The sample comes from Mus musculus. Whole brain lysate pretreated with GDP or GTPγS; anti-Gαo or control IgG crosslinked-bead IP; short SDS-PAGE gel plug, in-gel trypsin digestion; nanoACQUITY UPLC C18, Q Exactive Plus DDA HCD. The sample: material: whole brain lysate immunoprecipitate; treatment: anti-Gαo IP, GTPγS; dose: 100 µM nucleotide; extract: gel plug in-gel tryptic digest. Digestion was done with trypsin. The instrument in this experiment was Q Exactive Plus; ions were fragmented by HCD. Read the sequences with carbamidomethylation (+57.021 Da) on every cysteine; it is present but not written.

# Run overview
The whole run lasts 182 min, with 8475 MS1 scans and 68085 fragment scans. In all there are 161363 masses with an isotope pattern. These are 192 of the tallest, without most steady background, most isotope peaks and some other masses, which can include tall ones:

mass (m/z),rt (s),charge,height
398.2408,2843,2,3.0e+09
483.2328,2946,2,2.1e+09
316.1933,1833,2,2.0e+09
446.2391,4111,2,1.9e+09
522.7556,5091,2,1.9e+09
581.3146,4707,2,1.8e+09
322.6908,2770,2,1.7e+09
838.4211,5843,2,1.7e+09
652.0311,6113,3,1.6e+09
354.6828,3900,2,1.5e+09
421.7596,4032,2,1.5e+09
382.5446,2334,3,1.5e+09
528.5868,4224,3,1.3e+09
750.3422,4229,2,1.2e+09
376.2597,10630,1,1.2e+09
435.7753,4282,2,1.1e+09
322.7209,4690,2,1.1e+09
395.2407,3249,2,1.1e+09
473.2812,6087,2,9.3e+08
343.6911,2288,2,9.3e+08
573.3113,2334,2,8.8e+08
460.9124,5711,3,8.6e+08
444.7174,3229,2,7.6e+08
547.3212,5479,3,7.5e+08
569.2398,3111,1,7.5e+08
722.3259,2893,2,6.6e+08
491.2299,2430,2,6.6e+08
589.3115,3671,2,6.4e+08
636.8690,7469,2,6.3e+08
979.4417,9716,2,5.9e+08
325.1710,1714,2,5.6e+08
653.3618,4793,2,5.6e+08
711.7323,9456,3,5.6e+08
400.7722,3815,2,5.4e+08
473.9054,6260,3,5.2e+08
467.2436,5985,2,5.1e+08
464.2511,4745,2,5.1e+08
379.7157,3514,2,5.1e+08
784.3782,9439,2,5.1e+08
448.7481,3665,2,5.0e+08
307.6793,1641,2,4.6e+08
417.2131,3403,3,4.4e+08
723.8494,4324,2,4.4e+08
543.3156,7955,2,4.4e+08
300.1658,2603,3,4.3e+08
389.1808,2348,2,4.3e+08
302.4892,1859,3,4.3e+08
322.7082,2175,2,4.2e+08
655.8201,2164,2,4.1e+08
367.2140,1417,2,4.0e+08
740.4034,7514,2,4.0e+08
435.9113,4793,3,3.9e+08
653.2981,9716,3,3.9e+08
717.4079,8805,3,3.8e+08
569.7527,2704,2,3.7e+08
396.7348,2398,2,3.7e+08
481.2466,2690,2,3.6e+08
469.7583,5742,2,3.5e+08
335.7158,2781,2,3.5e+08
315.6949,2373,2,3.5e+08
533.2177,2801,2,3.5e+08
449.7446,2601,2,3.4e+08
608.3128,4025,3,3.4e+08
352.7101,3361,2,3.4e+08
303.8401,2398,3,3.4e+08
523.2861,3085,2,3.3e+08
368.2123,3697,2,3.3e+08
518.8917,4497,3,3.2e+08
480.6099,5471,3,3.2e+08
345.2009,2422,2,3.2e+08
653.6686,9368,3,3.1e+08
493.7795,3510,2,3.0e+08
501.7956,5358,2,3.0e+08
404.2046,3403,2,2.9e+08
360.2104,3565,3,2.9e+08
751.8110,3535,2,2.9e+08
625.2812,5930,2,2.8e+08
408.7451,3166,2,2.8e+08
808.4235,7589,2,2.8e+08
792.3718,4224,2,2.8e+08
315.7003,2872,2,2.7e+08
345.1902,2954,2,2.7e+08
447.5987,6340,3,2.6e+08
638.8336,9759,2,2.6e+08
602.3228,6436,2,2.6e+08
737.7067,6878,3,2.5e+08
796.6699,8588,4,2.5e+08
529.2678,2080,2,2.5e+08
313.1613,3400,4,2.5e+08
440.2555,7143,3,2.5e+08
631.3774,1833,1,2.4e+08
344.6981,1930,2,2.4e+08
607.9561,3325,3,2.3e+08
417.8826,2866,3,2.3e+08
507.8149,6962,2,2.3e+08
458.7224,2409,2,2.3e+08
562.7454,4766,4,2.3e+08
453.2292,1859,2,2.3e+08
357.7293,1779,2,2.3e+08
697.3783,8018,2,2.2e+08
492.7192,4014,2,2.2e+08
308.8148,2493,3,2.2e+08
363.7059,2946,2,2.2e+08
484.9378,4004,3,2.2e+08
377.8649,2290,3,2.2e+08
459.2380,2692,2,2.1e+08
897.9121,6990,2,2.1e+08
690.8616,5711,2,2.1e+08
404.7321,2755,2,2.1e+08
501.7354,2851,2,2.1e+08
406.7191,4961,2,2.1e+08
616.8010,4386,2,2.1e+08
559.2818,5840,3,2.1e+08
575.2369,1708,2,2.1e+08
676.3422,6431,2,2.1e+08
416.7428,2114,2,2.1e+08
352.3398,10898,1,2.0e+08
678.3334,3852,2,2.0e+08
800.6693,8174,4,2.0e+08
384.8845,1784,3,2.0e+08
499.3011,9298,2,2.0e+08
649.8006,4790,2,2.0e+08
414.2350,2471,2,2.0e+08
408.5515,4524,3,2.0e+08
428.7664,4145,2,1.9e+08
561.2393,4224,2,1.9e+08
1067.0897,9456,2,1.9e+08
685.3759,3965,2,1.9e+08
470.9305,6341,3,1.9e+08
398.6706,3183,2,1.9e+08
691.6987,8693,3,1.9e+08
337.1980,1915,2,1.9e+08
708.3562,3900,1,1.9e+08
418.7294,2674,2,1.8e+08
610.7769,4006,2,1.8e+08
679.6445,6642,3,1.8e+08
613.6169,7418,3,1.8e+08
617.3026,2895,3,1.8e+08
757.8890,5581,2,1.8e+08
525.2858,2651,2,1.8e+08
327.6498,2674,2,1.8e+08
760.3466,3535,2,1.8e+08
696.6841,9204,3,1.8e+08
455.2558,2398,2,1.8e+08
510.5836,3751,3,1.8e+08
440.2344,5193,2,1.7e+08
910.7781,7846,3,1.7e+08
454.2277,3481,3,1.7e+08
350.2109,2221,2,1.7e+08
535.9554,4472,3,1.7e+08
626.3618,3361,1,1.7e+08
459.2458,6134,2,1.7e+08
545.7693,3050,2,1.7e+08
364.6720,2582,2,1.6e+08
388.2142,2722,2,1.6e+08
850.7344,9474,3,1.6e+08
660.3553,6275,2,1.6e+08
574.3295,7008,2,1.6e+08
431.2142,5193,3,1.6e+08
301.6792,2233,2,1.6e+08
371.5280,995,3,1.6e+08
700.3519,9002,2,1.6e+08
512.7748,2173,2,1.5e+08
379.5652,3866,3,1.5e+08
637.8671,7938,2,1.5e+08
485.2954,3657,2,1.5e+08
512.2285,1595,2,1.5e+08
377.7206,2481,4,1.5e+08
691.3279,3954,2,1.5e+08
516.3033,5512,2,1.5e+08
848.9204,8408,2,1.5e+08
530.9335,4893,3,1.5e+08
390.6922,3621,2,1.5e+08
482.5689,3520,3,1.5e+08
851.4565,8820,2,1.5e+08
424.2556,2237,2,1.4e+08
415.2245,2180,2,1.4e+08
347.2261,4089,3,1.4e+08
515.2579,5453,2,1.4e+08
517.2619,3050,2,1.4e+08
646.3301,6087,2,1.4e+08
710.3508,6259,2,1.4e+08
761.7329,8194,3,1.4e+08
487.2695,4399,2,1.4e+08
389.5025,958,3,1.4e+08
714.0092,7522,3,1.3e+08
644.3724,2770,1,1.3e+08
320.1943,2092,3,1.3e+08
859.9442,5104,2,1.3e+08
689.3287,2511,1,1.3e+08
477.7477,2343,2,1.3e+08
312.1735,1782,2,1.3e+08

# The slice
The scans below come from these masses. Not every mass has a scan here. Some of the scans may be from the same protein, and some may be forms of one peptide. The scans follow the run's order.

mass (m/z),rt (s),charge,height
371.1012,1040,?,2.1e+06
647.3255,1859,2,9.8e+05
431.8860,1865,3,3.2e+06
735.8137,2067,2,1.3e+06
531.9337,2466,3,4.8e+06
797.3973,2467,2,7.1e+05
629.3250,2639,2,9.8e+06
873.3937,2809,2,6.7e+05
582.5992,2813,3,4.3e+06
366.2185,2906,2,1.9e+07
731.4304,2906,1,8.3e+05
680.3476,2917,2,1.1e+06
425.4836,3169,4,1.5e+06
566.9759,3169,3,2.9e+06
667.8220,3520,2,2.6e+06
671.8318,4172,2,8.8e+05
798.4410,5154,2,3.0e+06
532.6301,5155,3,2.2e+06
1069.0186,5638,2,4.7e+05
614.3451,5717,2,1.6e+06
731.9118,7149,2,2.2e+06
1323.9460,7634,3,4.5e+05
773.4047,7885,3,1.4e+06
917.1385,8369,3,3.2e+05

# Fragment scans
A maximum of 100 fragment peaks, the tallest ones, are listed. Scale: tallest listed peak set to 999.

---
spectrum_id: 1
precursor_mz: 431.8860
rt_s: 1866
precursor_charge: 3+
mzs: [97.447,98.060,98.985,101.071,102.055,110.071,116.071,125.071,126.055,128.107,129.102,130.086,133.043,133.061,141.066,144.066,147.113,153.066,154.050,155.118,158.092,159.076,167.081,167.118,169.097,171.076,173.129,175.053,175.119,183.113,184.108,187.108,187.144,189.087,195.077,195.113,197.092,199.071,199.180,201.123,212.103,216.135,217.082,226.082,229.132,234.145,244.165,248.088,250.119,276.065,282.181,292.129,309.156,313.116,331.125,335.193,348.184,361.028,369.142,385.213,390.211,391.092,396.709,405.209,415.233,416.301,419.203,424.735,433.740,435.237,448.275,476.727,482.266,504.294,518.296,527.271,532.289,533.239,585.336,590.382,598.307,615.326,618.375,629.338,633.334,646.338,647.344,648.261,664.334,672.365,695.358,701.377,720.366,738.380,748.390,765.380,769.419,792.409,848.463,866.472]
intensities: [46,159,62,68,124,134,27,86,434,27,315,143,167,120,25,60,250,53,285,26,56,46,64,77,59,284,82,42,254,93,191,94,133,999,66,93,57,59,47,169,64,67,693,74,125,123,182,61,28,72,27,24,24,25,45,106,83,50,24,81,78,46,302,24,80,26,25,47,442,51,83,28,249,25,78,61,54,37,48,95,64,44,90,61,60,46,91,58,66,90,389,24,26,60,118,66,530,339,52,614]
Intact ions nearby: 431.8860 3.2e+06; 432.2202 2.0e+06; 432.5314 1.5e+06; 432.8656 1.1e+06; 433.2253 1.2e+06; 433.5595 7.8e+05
Likeliest peptide: SENPPPSHLTSK, 0.99
Protein: G protein-regulated inducer of neurite outgrowth 3 (Gprin3, Q8BWS5)
Fragment ions: 102.055 = Imm-E; 110.071 = Imm-H; 129.102 = y1-18; 130.086 = y1-17; 147.113 = y1; 189.087 = a2; 199.071 = b2-18; 216.135 = y2-18; 217.082 = b2; 234.145 = y2; 309.156 = internal NPP; 313.116 = b3-18; 331.125 = b3; 335.193 = y3; 385.213 = y7^2; 419.203 = internal PPSH; 424.735 = y8-18^2; 433.740 = y8^2; 435.237 = internal PSHL; 448.275 = y4; 482.266 = y9^2; 532.289 = internal PPSHL; 585.336 = y5; 629.338 = internal PPPSHL; 633.334 = internal PPSHLT; 672.365 = y6; 769.419 = y7; 848.463 = y8-18; 866.472 = y8

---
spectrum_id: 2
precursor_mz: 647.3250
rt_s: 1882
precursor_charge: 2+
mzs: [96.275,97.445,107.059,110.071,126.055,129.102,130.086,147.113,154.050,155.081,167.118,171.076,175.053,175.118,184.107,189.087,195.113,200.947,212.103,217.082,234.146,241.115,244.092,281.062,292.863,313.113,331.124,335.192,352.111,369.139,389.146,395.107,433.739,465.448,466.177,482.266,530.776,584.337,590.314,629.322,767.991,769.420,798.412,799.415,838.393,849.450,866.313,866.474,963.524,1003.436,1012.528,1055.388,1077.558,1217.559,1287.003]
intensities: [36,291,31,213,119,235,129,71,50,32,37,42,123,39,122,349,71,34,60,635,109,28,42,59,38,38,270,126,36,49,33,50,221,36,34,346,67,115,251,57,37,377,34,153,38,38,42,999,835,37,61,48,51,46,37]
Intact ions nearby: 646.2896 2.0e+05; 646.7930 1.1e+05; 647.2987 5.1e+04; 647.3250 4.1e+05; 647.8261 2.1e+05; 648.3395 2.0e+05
Same neutral mass as scan 1, at another charge and at about the same time. The peaks in common include scan 1's b3, y1, y2, y3, y7, y8, y8^2 and y9^2.
Likeliest peptide: SENPPPSHLTSK, 0.99
Protein: G protein-regulated inducer of neurite outgrowth 3 (Gprin3, Q8BWS5)
Fragment ions: 110.071 = Imm-H; 129.102 = y1-18; 130.086 = y1-17; 147.113 = y1; 167.118 = internal PP-28; 184.107 = internal NP-28; 189.087 = a2; 195.113 = internal PP; 212.103 = internal NP; 217.082 = b2; 234.146 = y2; 244.092 = internal EN; 313.113 = b3-18; 331.124 = b3; 335.192 = y3; 433.739 = y8^2; 482.266 = y9^2; 530.776 = y10-17^2; 769.420 = y7; 849.450 = y8-17; 866.474 = y8; 963.524 = y9; 1077.558 = y10

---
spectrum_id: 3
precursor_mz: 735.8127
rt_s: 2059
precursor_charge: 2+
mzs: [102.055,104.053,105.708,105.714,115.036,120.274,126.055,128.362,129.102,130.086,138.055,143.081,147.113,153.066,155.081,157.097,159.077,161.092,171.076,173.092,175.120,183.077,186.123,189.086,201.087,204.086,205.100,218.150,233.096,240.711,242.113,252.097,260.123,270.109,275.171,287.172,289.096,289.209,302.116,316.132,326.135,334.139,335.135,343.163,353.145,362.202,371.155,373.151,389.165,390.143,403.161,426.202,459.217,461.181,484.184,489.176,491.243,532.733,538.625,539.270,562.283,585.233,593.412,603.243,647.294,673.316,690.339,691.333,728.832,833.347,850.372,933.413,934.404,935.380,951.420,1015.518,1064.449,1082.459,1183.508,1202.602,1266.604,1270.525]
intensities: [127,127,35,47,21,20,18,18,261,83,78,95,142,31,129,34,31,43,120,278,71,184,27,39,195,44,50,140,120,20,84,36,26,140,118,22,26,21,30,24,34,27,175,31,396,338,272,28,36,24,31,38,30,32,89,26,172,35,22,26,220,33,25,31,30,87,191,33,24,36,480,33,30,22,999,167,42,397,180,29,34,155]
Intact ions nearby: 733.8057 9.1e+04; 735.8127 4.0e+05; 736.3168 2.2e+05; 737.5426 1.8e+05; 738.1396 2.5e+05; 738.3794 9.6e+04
Likeliest peptide: EASTMTCQAESGAK, 0.99
Protein: G protein-regulated inducer of neurite outgrowth 3 (Gprin3, Q8BWS5)
Fragment ions: 102.055 = a1; 104.053 = Imm-M; 129.102 = y1-18; 130.086 = y1-17; 147.113 = y1; 159.077 = internal AS; 161.092 = internal ST-28; 171.076 = internal ST-18; 173.092 = a2; 183.077 = b2-18; 189.086 = internal ST; 201.087 = b2; 205.100 = internal TM-28; 218.150 = y2; 233.096 = internal TM; 260.123 = a3; 270.109 = b3-18; 275.171 = y3; 289.096 = internal CQ; 362.202 = y4; 371.155 = b4-18; 389.165 = b4; 390.143 = internal TCQ; 461.181 = internal TCQA; 489.176 = internal CQAE; 491.243 = y5; 532.733 = y10-18^2; 562.283 = y6; 603.243 = b6-18; 673.316 = y7-17; 690.339 = y7; 833.347 = y8-17; 850.372 = y8; 933.413 = y9-18; 951.420 = y9; 1064.449 = y10-18; 1082.459 = y10; 1183.508 = y11

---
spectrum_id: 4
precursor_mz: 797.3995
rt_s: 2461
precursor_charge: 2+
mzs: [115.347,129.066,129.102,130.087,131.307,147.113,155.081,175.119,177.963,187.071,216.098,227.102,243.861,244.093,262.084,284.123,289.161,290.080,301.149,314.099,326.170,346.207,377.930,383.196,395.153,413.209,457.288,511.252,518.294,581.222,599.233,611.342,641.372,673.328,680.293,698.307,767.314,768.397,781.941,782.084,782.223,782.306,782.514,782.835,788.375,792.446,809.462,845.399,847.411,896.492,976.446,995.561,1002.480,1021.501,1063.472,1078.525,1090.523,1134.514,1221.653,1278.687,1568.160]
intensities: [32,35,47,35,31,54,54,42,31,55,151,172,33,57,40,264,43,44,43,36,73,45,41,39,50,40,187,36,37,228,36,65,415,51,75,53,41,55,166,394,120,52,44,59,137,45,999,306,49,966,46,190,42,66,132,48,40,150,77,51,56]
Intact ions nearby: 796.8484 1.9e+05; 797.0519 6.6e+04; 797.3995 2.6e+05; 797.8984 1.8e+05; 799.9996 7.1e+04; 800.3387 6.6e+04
Likeliest peptide: EGEGPEVSPAPSPGRK, 0.99
Protein: G protein-regulated inducer of neurite outgrowth 3 (Gprin3, Q8BWS5)
Fragment ions: 129.102 = y1-18; 130.087 = y1-17; 147.113 = y1; 155.081 = internal GP; 187.071 = b2; 227.102 = internal PE; 244.093 = internal GEG; 284.123 = internal EGP; 326.170 = internal PEV; 457.288 = y4; 581.222 = b6-18; 599.233 = b6; 611.342 = y12^2; 641.372 = y6; 680.293 = b7-18; 698.307 = b7; 767.314 = b8-18; 792.446 = y8-17; 809.462 = y8; 896.492 = y9; 995.561 = y10; 1221.653 = y12; 1278.687 = y13

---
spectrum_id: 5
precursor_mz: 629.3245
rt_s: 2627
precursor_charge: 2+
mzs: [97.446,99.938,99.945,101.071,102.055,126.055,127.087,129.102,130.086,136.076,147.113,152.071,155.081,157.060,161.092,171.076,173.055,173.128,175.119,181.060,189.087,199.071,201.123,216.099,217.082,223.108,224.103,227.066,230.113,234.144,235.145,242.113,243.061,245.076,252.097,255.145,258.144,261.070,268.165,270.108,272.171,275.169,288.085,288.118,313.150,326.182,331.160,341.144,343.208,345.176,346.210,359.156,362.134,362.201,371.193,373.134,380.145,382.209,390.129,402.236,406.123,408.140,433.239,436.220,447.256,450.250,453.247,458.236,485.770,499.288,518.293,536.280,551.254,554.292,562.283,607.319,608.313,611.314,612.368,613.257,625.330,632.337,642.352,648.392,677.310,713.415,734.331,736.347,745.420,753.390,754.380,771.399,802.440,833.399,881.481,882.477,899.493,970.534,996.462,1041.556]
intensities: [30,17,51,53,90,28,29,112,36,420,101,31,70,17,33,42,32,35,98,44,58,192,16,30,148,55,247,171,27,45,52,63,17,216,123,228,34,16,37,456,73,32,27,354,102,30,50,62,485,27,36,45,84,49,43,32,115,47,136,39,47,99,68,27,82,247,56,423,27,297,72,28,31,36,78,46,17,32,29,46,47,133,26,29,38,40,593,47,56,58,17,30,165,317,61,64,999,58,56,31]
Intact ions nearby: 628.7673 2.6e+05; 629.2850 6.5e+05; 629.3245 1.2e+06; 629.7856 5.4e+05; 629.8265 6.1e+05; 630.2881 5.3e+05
Likeliest peptide: ESAAPGLNATAQK, 0.99
Protein: G protein-regulated inducer of neurite outgrowth 3 (Gprin3, Q8BWS5)
Fragment ions: 101.071 = Imm-Q; 102.055 = a1; 129.102 = y1-18; 130.086 = y1-17; 147.113 = y1; 189.087 = a2; 199.071 = b2-18; 217.082 = b2; 230.113 = internal SAA; 258.144 = y2-17; 268.165 = internal PGL; 270.108 = b3-18; 275.169 = y2; 288.118 = b3; 331.160 = a4; 341.144 = b4-18; 346.210 = y3; 359.156 = b4; 382.209 = internal PGLN; 447.256 = y4; 450.250 = y9^2; 453.247 = internal PGLNA; 485.770 = y10^2; 518.293 = y5; 554.292 = internal PGLNAT; 632.337 = y6; 745.420 = y7; 802.440 = y8; 881.481 = y9-18; 882.477 = y9-18 isotope; 899.493 = y9; 970.534 = y10

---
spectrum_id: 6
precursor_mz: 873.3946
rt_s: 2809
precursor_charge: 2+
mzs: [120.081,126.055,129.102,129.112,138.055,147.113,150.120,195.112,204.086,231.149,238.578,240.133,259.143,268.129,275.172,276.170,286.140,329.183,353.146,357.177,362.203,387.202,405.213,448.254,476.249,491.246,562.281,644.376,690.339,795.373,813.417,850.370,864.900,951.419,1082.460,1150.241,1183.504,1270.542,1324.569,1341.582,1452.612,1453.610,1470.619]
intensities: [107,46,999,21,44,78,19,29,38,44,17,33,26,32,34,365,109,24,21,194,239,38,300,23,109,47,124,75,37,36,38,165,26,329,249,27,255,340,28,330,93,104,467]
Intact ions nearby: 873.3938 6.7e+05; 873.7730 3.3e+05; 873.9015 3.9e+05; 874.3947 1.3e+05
Relative to scan 3, the neutral mass is about 275.16 Da heavier. The peaks in common include that scan's y4, y5, y6, y7, y8, y9, y10 and y11. Moved by the same mass: scan 3's b2 to 476.249 (b4 here).
Likeliest peptide: FKEASTMTCQAESGAK, 0.99
Protein: G protein-regulated inducer of neurite outgrowth 3 (Gprin3, Q8BWS5)
Fragment ions: 120.081 = Imm-F; 129.102 = y1-18; 147.113 = y1; 259.143 = b2-17; 275.172 = y3; 276.170 = b2; 329.183 = internal KEA; 362.203 = y4; 387.202 = b3-18; 405.213 = b3; 448.254 = a4; 476.249 = b4; 491.246 = y5; 562.281 = y6; 690.339 = y7; 795.373 = b7; 850.370 = y8; 951.419 = y9; 1082.460 = y10; 1183.504 = y11; 1270.542 = y12; 1341.582 = y13; 1452.612 = y14-18; 1453.610 = b13-18; 1470.619 = y14

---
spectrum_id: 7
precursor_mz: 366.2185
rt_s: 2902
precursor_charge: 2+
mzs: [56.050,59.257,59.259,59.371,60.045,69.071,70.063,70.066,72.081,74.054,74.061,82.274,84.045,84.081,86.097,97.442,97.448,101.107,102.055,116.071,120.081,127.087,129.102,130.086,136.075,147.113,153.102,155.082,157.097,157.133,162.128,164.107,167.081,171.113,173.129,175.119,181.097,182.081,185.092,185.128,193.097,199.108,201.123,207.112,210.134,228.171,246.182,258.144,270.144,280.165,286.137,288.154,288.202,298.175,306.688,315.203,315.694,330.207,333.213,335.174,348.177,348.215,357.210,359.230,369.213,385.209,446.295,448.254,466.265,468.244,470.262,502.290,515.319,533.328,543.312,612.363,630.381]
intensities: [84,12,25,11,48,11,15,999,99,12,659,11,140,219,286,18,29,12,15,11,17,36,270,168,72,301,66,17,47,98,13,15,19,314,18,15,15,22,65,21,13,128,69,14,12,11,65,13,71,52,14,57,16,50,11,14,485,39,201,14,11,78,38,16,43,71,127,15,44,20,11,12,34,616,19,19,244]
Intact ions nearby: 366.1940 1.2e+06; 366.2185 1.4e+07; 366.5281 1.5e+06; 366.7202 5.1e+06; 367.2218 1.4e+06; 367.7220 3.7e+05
Likeliest peptide: TPSLSVK, 0.99
Protein: G protein-regulated inducer of neurite outgrowth 3 (Gprin3, Q8BWS5)
Fragment ions: 60.045 = Imm-S; 70.066 = Imm-P; 72.081 = Imm-V; 74.061 = a1; 84.081 = Imm-K-17; 86.097 = Imm-L/I; 101.107 = Imm-K; 129.102 = y1-18; 130.086 = y1-17; 147.113 = y1; 157.097 = internal PS-28; 167.081 = internal PS-18; 171.113 = a2; 173.129 = internal SL-28; 181.097 = b2-18; 185.092 = internal PS; 199.108 = b2; 201.123 = internal SL; 228.171 = y2-18; 246.182 = y2; 258.144 = a3; 270.144 = internal SLS-18; 280.165 = internal PSL-18; 286.137 = b3; 288.154 = internal SLS; 298.175 = internal PSL; 306.688 = y6-18^2; 315.203 = y3-18; 315.694 = y6^2; 333.213 = y3; 357.210 = p-18^2; 385.209 = internal PSLS; 446.295 = y4; 468.244 = b5-18; 515.319 = y5-18; 533.328 = y5; 630.381 = y6

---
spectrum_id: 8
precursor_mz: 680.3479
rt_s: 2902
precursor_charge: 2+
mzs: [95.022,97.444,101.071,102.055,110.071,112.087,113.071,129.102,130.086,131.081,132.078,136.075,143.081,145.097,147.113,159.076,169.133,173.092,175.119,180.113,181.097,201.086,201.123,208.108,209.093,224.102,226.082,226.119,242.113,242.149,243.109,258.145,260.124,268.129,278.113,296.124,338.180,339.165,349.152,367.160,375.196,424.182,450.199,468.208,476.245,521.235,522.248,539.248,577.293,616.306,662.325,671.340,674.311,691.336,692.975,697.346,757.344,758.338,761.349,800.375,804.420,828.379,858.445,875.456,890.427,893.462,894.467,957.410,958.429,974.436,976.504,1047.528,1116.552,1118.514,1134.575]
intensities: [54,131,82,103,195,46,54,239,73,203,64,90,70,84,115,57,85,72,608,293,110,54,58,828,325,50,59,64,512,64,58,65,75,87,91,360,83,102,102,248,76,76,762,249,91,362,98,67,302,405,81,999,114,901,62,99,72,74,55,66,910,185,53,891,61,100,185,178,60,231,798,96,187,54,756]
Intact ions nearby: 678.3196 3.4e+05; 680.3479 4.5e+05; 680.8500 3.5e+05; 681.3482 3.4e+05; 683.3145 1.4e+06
Likeliest peptide: QPSATALNTTAER, 0.99
Protein: G protein-regulated inducer of neurite outgrowth 3 (Gprin3, Q8BWS5)
Fragment ions: 101.071 = a1; 102.055 = Imm-E; 112.087 = Imm-R-17; 131.081 = internal SA-28; 145.097 = internal AT-28; 159.076 = internal SA; 173.092 = internal AT; 175.119 = y1; 201.086 = internal AE; 208.108 = b2-18; 209.093 = b2-17; 226.119 = b2; 242.113 = internal SAT-18; 260.124 = internal SAT; 296.124 = b3-17; 367.160 = b4-17; 375.196 = y3; 468.208 = b5-17; 476.245 = y4; 539.248 = b6-17; 577.293 = y5; 671.340 = p-18^2; 674.311 = y6-17; 691.336 = y6; 804.420 = y7; 875.456 = y8; 976.504 = y9; 1116.552 = y11-18; 1134.575 = y11

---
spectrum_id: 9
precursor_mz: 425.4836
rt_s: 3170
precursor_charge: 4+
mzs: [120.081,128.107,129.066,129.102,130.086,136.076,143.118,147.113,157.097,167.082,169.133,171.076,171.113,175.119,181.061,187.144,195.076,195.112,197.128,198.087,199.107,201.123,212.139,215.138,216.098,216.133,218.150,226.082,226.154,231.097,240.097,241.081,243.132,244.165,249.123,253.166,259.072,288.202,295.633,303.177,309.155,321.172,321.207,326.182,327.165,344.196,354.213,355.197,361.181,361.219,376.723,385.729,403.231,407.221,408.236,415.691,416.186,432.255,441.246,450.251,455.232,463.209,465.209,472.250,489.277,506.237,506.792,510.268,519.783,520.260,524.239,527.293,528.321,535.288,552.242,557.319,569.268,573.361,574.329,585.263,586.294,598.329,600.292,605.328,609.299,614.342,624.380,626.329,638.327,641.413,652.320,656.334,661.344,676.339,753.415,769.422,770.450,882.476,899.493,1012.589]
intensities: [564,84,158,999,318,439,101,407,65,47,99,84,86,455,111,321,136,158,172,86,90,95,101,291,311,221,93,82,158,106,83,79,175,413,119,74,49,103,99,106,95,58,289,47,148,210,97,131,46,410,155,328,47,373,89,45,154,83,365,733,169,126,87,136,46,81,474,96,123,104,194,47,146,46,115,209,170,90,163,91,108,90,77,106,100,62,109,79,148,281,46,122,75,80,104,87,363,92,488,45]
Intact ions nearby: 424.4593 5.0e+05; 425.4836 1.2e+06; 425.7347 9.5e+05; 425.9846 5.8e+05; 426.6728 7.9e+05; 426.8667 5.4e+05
Likeliest peptide: KSQQNTLEELRQPK, 0.99
Protein: G protein-regulated inducer of neurite outgrowth 3 (Gprin3, Q8BWS5)
Fragment ions: 129.102 = y1-18; 130.086 = y1-17; 147.113 = y1; 187.144 = internal TL-28; 197.128 = internal TL-18; 198.087 = internal SQ-18; 199.107 = b2-17; 215.138 = internal TL; 216.098 = internal SQ; 216.133 = b2; 226.154 = y2-18; 243.132 = internal LE; 244.165 = y2; 321.207 = y5^2; 326.182 = b3-18; 327.165 = b3-17; 344.196 = b3; 354.213 = y3-18; 355.197 = y3-17; 376.723 = y6-18^2; 385.729 = y6^2; 441.246 = y7-18^2; 450.251 = y7^2; 455.232 = b4-17; 472.250 = b4; 506.792 = y8^2; 527.293 = internal ELRQ; 528.321 = y4; 557.319 = y9^2; 569.268 = b5-17; 586.294 = b5; 605.328 = y10-18^2; 614.342 = y10^2; 624.380 = y5-17; 641.413 = y5; 753.415 = y6-17; 770.450 = y6; 882.476 = y7-17; 899.493 = y7; 1012.589 = y8

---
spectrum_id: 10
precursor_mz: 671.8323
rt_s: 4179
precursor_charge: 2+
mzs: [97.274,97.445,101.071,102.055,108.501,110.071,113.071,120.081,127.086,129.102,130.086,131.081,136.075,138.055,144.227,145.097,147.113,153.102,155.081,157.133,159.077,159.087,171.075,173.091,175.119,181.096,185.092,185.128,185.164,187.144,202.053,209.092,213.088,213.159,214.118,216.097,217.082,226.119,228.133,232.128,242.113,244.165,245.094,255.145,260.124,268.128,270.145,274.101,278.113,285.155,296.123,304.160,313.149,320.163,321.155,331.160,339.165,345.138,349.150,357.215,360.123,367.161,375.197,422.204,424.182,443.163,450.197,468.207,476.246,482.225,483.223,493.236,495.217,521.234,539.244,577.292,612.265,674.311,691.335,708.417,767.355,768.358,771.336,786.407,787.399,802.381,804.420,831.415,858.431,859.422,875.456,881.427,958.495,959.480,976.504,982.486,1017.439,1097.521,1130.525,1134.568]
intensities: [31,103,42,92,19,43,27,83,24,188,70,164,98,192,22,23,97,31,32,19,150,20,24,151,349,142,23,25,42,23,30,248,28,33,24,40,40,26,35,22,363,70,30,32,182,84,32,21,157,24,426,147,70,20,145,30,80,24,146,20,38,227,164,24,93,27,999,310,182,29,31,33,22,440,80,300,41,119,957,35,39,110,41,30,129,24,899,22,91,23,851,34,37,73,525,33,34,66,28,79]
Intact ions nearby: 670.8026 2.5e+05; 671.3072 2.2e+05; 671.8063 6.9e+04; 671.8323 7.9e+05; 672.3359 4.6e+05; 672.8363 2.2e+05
Relative to scan 8, the neutral mass is about 17.03 Da lighter. The peaks in common include scan 8's y3, y4, y5, y6, y7, y8, y9 and y11. Moved by the same mass: scan 8's b2 to 209.092.
Likeliest peptide: [Gln->pyro-Glu]-QPSATALNTTAER, 0.99
Protein: G protein-regulated inducer of neurite outgrowth 3 (Gprin3, Q8BWS5)
Fragment ions: 101.071 = Imm-Q; 102.055 = Imm-E; 131.081 = internal SA-28; 145.097 = internal AT-28; 155.081 = internal AT-18; 157.133 = internal AL-28; 159.077 = internal SA; 173.091 = internal AT; 175.119 = y1; 181.096 = a2; 185.092 = internal PS; 185.128 = internal AL; 209.092 = b2; 216.097 = internal NT; 228.133 = internal LN; 242.113 = internal SAT-18; 260.124 = internal SAT; 268.128 = a3; 278.113 = b3-18; 296.123 = b3; 304.160 = y2; 331.160 = internal SATA; 339.165 = a4; 349.150 = b4-18; 357.215 = internal ATAL; 367.161 = b4; 375.197 = y3; 450.197 = b5-18; 468.207 = b5; 476.246 = y4; 521.234 = b6-18; 539.244 = b6; 577.292 = y5; 674.311 = y6-17; 691.335 = y6; 786.407 = y7-18; 787.399 = y7-17; 804.420 = y7; 858.431 = y8-17; 875.456 = y8; 958.495 = y9-18; 959.480 = y9-17; 976.504 = y9; 1134.568 = y11

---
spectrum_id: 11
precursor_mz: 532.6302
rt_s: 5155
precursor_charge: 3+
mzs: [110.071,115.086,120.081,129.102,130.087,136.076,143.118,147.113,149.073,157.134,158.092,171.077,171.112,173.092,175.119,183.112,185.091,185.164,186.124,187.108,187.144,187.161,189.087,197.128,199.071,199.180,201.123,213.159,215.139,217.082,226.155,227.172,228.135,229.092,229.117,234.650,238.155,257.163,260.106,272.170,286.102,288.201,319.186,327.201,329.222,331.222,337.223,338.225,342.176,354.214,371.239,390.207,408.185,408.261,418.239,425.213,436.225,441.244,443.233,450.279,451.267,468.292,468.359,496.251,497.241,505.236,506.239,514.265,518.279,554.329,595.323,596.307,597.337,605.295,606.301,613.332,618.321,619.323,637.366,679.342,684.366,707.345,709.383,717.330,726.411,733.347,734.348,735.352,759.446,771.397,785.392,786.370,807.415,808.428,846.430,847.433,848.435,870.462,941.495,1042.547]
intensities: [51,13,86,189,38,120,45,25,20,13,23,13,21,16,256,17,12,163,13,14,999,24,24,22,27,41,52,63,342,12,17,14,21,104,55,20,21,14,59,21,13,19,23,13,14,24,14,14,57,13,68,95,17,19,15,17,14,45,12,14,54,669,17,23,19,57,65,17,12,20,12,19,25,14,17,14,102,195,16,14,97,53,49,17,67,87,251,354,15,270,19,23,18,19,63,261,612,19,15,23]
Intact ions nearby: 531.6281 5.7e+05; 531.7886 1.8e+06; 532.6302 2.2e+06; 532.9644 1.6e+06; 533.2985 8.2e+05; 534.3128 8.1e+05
Likeliest peptide: VINNITAVSSEPPVR, 0.99
Protein: G protein-regulated inducer of neurite outgrowth 3 (Gprin3, Q8BWS5)
Fragment ions: 158.092 = y1-17; 175.119 = y1; 185.164 = a2; 186.124 = y3^2; 213.159 = b2; 234.650 = y4^2; 257.163 = y2-17; 327.201 = b3; 342.176 = internal INN; 354.214 = y3-17; 371.239 = y3; 441.244 = b4; 450.279 = y4-18; 451.267 = y4-17; 468.292 = y4; 554.329 = b5; 597.337 = y5; 637.366 = b6-18; 684.366 = y6; 709.383 = b7-17; 726.411 = b7; 771.397 = y7; 870.462 = y8; 941.495 = y9; 1042.547 = y10

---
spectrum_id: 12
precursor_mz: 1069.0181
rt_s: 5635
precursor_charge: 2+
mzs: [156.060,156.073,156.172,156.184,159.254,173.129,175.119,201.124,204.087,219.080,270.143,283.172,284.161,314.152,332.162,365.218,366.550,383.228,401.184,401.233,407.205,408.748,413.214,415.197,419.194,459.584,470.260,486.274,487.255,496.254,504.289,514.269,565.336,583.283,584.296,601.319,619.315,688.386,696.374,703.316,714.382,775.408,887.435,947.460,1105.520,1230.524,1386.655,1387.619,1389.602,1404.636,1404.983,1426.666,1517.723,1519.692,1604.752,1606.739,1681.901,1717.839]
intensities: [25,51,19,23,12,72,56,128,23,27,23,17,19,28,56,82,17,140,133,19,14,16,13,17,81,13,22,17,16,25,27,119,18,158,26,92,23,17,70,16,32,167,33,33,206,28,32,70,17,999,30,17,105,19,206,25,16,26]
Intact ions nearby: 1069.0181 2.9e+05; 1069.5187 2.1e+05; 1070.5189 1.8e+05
Likeliest peptide: TVMSLSLPSDGTGDSSPGSGKR selected as M+1, 0.99
Protein: G protein-regulated inducer of neurite outgrowth 3 (Gprin3, Q8BWS5)
Fragment ions: 173.129 = a2; 175.119 = y1; 201.124 = b2; 219.080 = internal MS; 314.152 = b3-18; 332.162 = b3; 401.184 = b4-18; 419.194 = b4; 486.274 = y5-18; 504.289 = y5; 514.269 = b5-18; 619.315 = b6; 714.382 = b7-18; 775.408 = y8; 947.460 = y10; 1105.520 = y12; 1387.619 = y15-17; 1404.636 = y15; 1517.723 = y16; 1604.752 = y17; 1717.839 = y18

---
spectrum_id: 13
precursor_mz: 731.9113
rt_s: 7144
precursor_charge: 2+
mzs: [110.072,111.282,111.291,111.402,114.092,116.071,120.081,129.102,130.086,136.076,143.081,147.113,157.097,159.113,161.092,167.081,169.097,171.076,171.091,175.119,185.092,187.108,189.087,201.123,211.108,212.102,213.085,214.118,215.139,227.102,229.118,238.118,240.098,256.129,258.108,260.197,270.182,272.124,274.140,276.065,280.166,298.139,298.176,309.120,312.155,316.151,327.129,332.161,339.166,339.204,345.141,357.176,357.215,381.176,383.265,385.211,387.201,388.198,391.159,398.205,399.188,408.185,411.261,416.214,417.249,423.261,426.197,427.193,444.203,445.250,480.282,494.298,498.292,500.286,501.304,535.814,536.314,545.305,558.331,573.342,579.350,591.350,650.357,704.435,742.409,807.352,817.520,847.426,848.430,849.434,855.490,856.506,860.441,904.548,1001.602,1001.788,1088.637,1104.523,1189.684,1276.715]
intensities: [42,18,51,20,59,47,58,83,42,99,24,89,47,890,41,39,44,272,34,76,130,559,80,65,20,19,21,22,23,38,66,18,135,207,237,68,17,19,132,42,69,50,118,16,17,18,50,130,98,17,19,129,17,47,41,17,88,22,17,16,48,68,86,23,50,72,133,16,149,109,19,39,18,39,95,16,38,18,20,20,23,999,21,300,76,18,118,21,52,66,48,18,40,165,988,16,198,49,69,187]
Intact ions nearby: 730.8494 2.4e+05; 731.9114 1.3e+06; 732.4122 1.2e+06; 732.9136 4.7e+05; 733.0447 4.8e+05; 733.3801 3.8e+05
Likeliest peptide: SVSTSPSILPAYLK, 0.99
Protein: G protein-regulated inducer of neurite outgrowth 3 (Gprin3, Q8BWS5)
Fragment ions: 129.102 = y1-18; 130.086 = y1-17; 136.076 = Imm-Y; 147.113 = y1; 157.097 = internal SP-28; 159.113 = a2; 161.092 = internal ST-28; 167.081 = internal SP-18; 169.097 = b2-18; 171.076 = internal ST-18; 185.092 = internal SP; 187.108 = b2; 189.087 = internal ST; 201.123 = internal SI; 256.129 = b3-18; 260.197 = y2; 272.124 = internal SPS; 274.140 = b3; 280.166 = internal PSI-18; 298.176 = internal PSI; 332.161 = internal PAY; 357.176 = b4-18; 385.211 = internal SPSI; 411.261 = internal PSIL; 423.261 = y3; 494.298 = y4; 501.304 = y9^2; 535.814 = y10-18^2; 536.314 = y10-17^2; 579.350 = internal PSILPA; 591.350 = y5; 704.435 = y6; 817.520 = y7; 904.548 = y8; 1001.602 = y9; 1088.637 = y10; 1189.684 = y11; 1276.715 = y12

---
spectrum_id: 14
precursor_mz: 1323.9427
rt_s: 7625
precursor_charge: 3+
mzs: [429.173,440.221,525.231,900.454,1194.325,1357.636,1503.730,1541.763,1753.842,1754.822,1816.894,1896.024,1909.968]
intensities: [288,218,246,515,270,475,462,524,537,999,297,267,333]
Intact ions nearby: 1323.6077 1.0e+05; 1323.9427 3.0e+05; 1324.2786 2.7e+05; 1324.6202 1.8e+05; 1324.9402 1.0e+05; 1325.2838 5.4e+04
Likeliest peptide: NQEGLCDFPSPEN[Deamidated]SQGILQTPDIASPSADRPEGEGQK, 0.35; alternatively NQEGLCDFPSPENSQ[Deamidated]GILQTPDIASPSADRPEGEGQK, 0.10; alternatively NQEGLCDFPSPENSQGILQTPDIASPSADRPEGEGQK selected as M+1, 0.10; alternatively NQEGLCDFPSPENSQGILQ[Deamidated]TPDIASPSADRPEGEGQK, 0.05
Protein: G protein-regulated inducer of neurite outgrowth 3 (Gprin3, Q8BWS5), if the peptide is right
Fragment ions (first sequence): 429.173 = b4; 525.231 = b5-17; 900.454 = y8; 1357.636 = y13; 1503.730 = y29^2; 1541.763 = y15; 1753.842 = y17

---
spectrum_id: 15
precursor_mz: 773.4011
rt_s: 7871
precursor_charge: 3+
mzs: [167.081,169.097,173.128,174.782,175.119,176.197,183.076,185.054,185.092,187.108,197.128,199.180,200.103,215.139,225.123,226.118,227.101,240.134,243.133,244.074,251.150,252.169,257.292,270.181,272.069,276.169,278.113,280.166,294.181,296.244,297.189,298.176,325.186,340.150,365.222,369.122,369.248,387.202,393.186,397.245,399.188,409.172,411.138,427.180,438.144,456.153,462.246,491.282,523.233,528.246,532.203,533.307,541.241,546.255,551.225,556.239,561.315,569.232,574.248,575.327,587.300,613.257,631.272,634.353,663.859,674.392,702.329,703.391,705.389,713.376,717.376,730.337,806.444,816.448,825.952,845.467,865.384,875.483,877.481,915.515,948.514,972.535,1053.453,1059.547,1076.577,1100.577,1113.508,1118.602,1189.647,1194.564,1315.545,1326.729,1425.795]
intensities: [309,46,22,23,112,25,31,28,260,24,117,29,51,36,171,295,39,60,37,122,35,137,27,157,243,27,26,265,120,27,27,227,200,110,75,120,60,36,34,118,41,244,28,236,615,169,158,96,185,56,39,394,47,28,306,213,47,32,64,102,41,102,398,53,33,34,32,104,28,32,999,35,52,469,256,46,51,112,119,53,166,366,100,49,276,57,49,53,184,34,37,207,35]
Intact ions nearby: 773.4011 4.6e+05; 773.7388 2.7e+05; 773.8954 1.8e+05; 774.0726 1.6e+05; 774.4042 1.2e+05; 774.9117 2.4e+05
Likeliest peptide: [Gln->pyro-Glu]-QCPSIVPQVHIQAATATPAAFK, 0.99
Protein: G protein-regulated inducer of neurite outgrowth 3 (Gprin3, Q8BWS5)
Fragment ions: 240.134 = internal PAA; 244.074 = a2; 272.069 = b2; 276.169 = y2-18; 280.166 = internal PSI-18; 294.181 = y2; 298.176 = internal PSI; 325.186 = internal VPQ; 365.222 = y3; 369.122 = b3; 387.202 = internal PAAF; 397.245 = internal PSIV; 438.144 = b4-18; 456.153 = b4; 462.246 = internal PQVH; 533.307 = y5; 541.241 = a5; 551.225 = b5-18; 569.232 = b5; 575.327 = internal PQVHI; 634.353 = y6; 663.859 = y13^2; 703.391 = internal PQVHIQ; 705.389 = y7; 806.444 = y8; 825.952 = y16^2; 875.483 = y17^2; 877.481 = y9; 948.514 = y10; 1059.547 = y11-17; 1076.577 = y11; 1189.647 = y12; 1326.729 = y13; 1425.795 = y14

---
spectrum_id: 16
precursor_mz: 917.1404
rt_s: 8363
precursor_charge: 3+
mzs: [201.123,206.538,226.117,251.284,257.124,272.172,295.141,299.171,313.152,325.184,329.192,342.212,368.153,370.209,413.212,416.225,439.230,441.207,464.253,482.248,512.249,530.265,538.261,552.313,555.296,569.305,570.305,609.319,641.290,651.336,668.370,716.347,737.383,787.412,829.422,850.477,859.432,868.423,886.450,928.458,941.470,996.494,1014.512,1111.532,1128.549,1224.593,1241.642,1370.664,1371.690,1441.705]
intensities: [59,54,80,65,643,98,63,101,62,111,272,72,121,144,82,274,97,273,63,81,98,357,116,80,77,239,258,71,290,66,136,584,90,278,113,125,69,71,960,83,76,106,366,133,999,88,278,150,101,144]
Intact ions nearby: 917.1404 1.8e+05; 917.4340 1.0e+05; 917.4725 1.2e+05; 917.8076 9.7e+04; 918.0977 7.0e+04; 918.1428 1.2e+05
Likeliest peptide: ANAIGQISLPAGSQAEINQGLWNSGPR, 0.99
Protein: G protein-regulated inducer of neurite outgrowth 3 (Gprin3, Q8BWS5)
Fragment ions: 201.123 = internal IS; 226.117 = internal PAG; 257.124 = b3; 272.172 = y2; 299.171 = internal NAI; 313.152 = internal PAGS; 329.192 = y3; 342.212 = a4; 370.209 = b4; 413.212 = internal INQG; 416.225 = y4; 441.207 = internal PAGSQ; 512.249 = y5-18; 530.265 = y5; 538.261 = b6-17; 555.296 = b6; 651.336 = b7-17; 668.370 = b7; 716.347 = y6; 737.383 = b8-18; 829.422 = y7; 850.477 = b9-18; 886.450 = y8; 941.470 = y18^2; 996.494 = y9-18; 1014.512 = y9; 1111.532 = y10-17; 1128.549 = y10; 1224.593 = y11-17; 1241.642 = y11; 1370.664 = y12; 1441.705 = y13

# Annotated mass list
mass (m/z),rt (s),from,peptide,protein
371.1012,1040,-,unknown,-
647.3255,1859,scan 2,SENPPPSHLTSK,Gprin3
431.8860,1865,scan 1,SENPPPSHLTSK,Gprin3
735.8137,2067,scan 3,EASTMTCQAESGAK,Gprin3
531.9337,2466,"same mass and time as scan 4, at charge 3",EGEGPEVSPAPSPGRK,Gprin3
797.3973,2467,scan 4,EGEGPEVSPAPSPGRK,Gprin3
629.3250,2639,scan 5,ESAAPGLNATAQK,Gprin3
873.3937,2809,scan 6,FKEASTMTCQAESGAK,Gprin3
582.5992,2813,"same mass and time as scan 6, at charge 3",FKEASTMTCQAESGAK,Gprin3
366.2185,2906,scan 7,TPSLSVK,Gprin3
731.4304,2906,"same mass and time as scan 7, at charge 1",TPSLSVK,Gprin3
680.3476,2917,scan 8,QPSATALNTTAER,Gprin3
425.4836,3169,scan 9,KSQQNTLEELRQPK,Gprin3
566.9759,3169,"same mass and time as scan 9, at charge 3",KSQQNTLEELRQPK,Gprin3
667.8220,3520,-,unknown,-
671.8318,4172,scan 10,[Gln->pyro-Glu]-QPSATALNTTAER,Gprin3
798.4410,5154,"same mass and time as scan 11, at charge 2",VINNITAVSSEPPVR,Gprin3
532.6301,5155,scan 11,VINNITAVSSEPPVR,Gprin3
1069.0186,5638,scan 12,TVMSLSLPSDGTGDSSPGSGKR selected as M+1,Gprin3
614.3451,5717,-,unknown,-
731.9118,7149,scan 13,SVSTSPSILPAYLK,Gprin3
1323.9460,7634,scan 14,NQEGLCDFPSPEN[Deamidated]SQGILQTPDIASPSADRPEGEGQK (only a guess),"Gprin3, if the peptide is right"
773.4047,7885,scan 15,[Gln->pyro-Glu]-QCPSIVPQVHIQAATATPAAFK,Gprin3
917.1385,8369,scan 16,ANAIGQISLPAGSQAEINQGLWNSGPR,Gprin3

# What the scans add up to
- Scans 1, 2, 3, 4, 5, 6, 7, 8, 9, 10, 11, 12, 13, 15 and 16: 13 peptides of G protein-regulated inducer of neurite outgrowth 3 (Gprin3, Q8BWS5). These scans cover residues 105-117, 218-232, 240-264, 286-301, 323-336, 378-399, 454-480 and 561-618 of its 763 residues. Scan 14 may belong here too.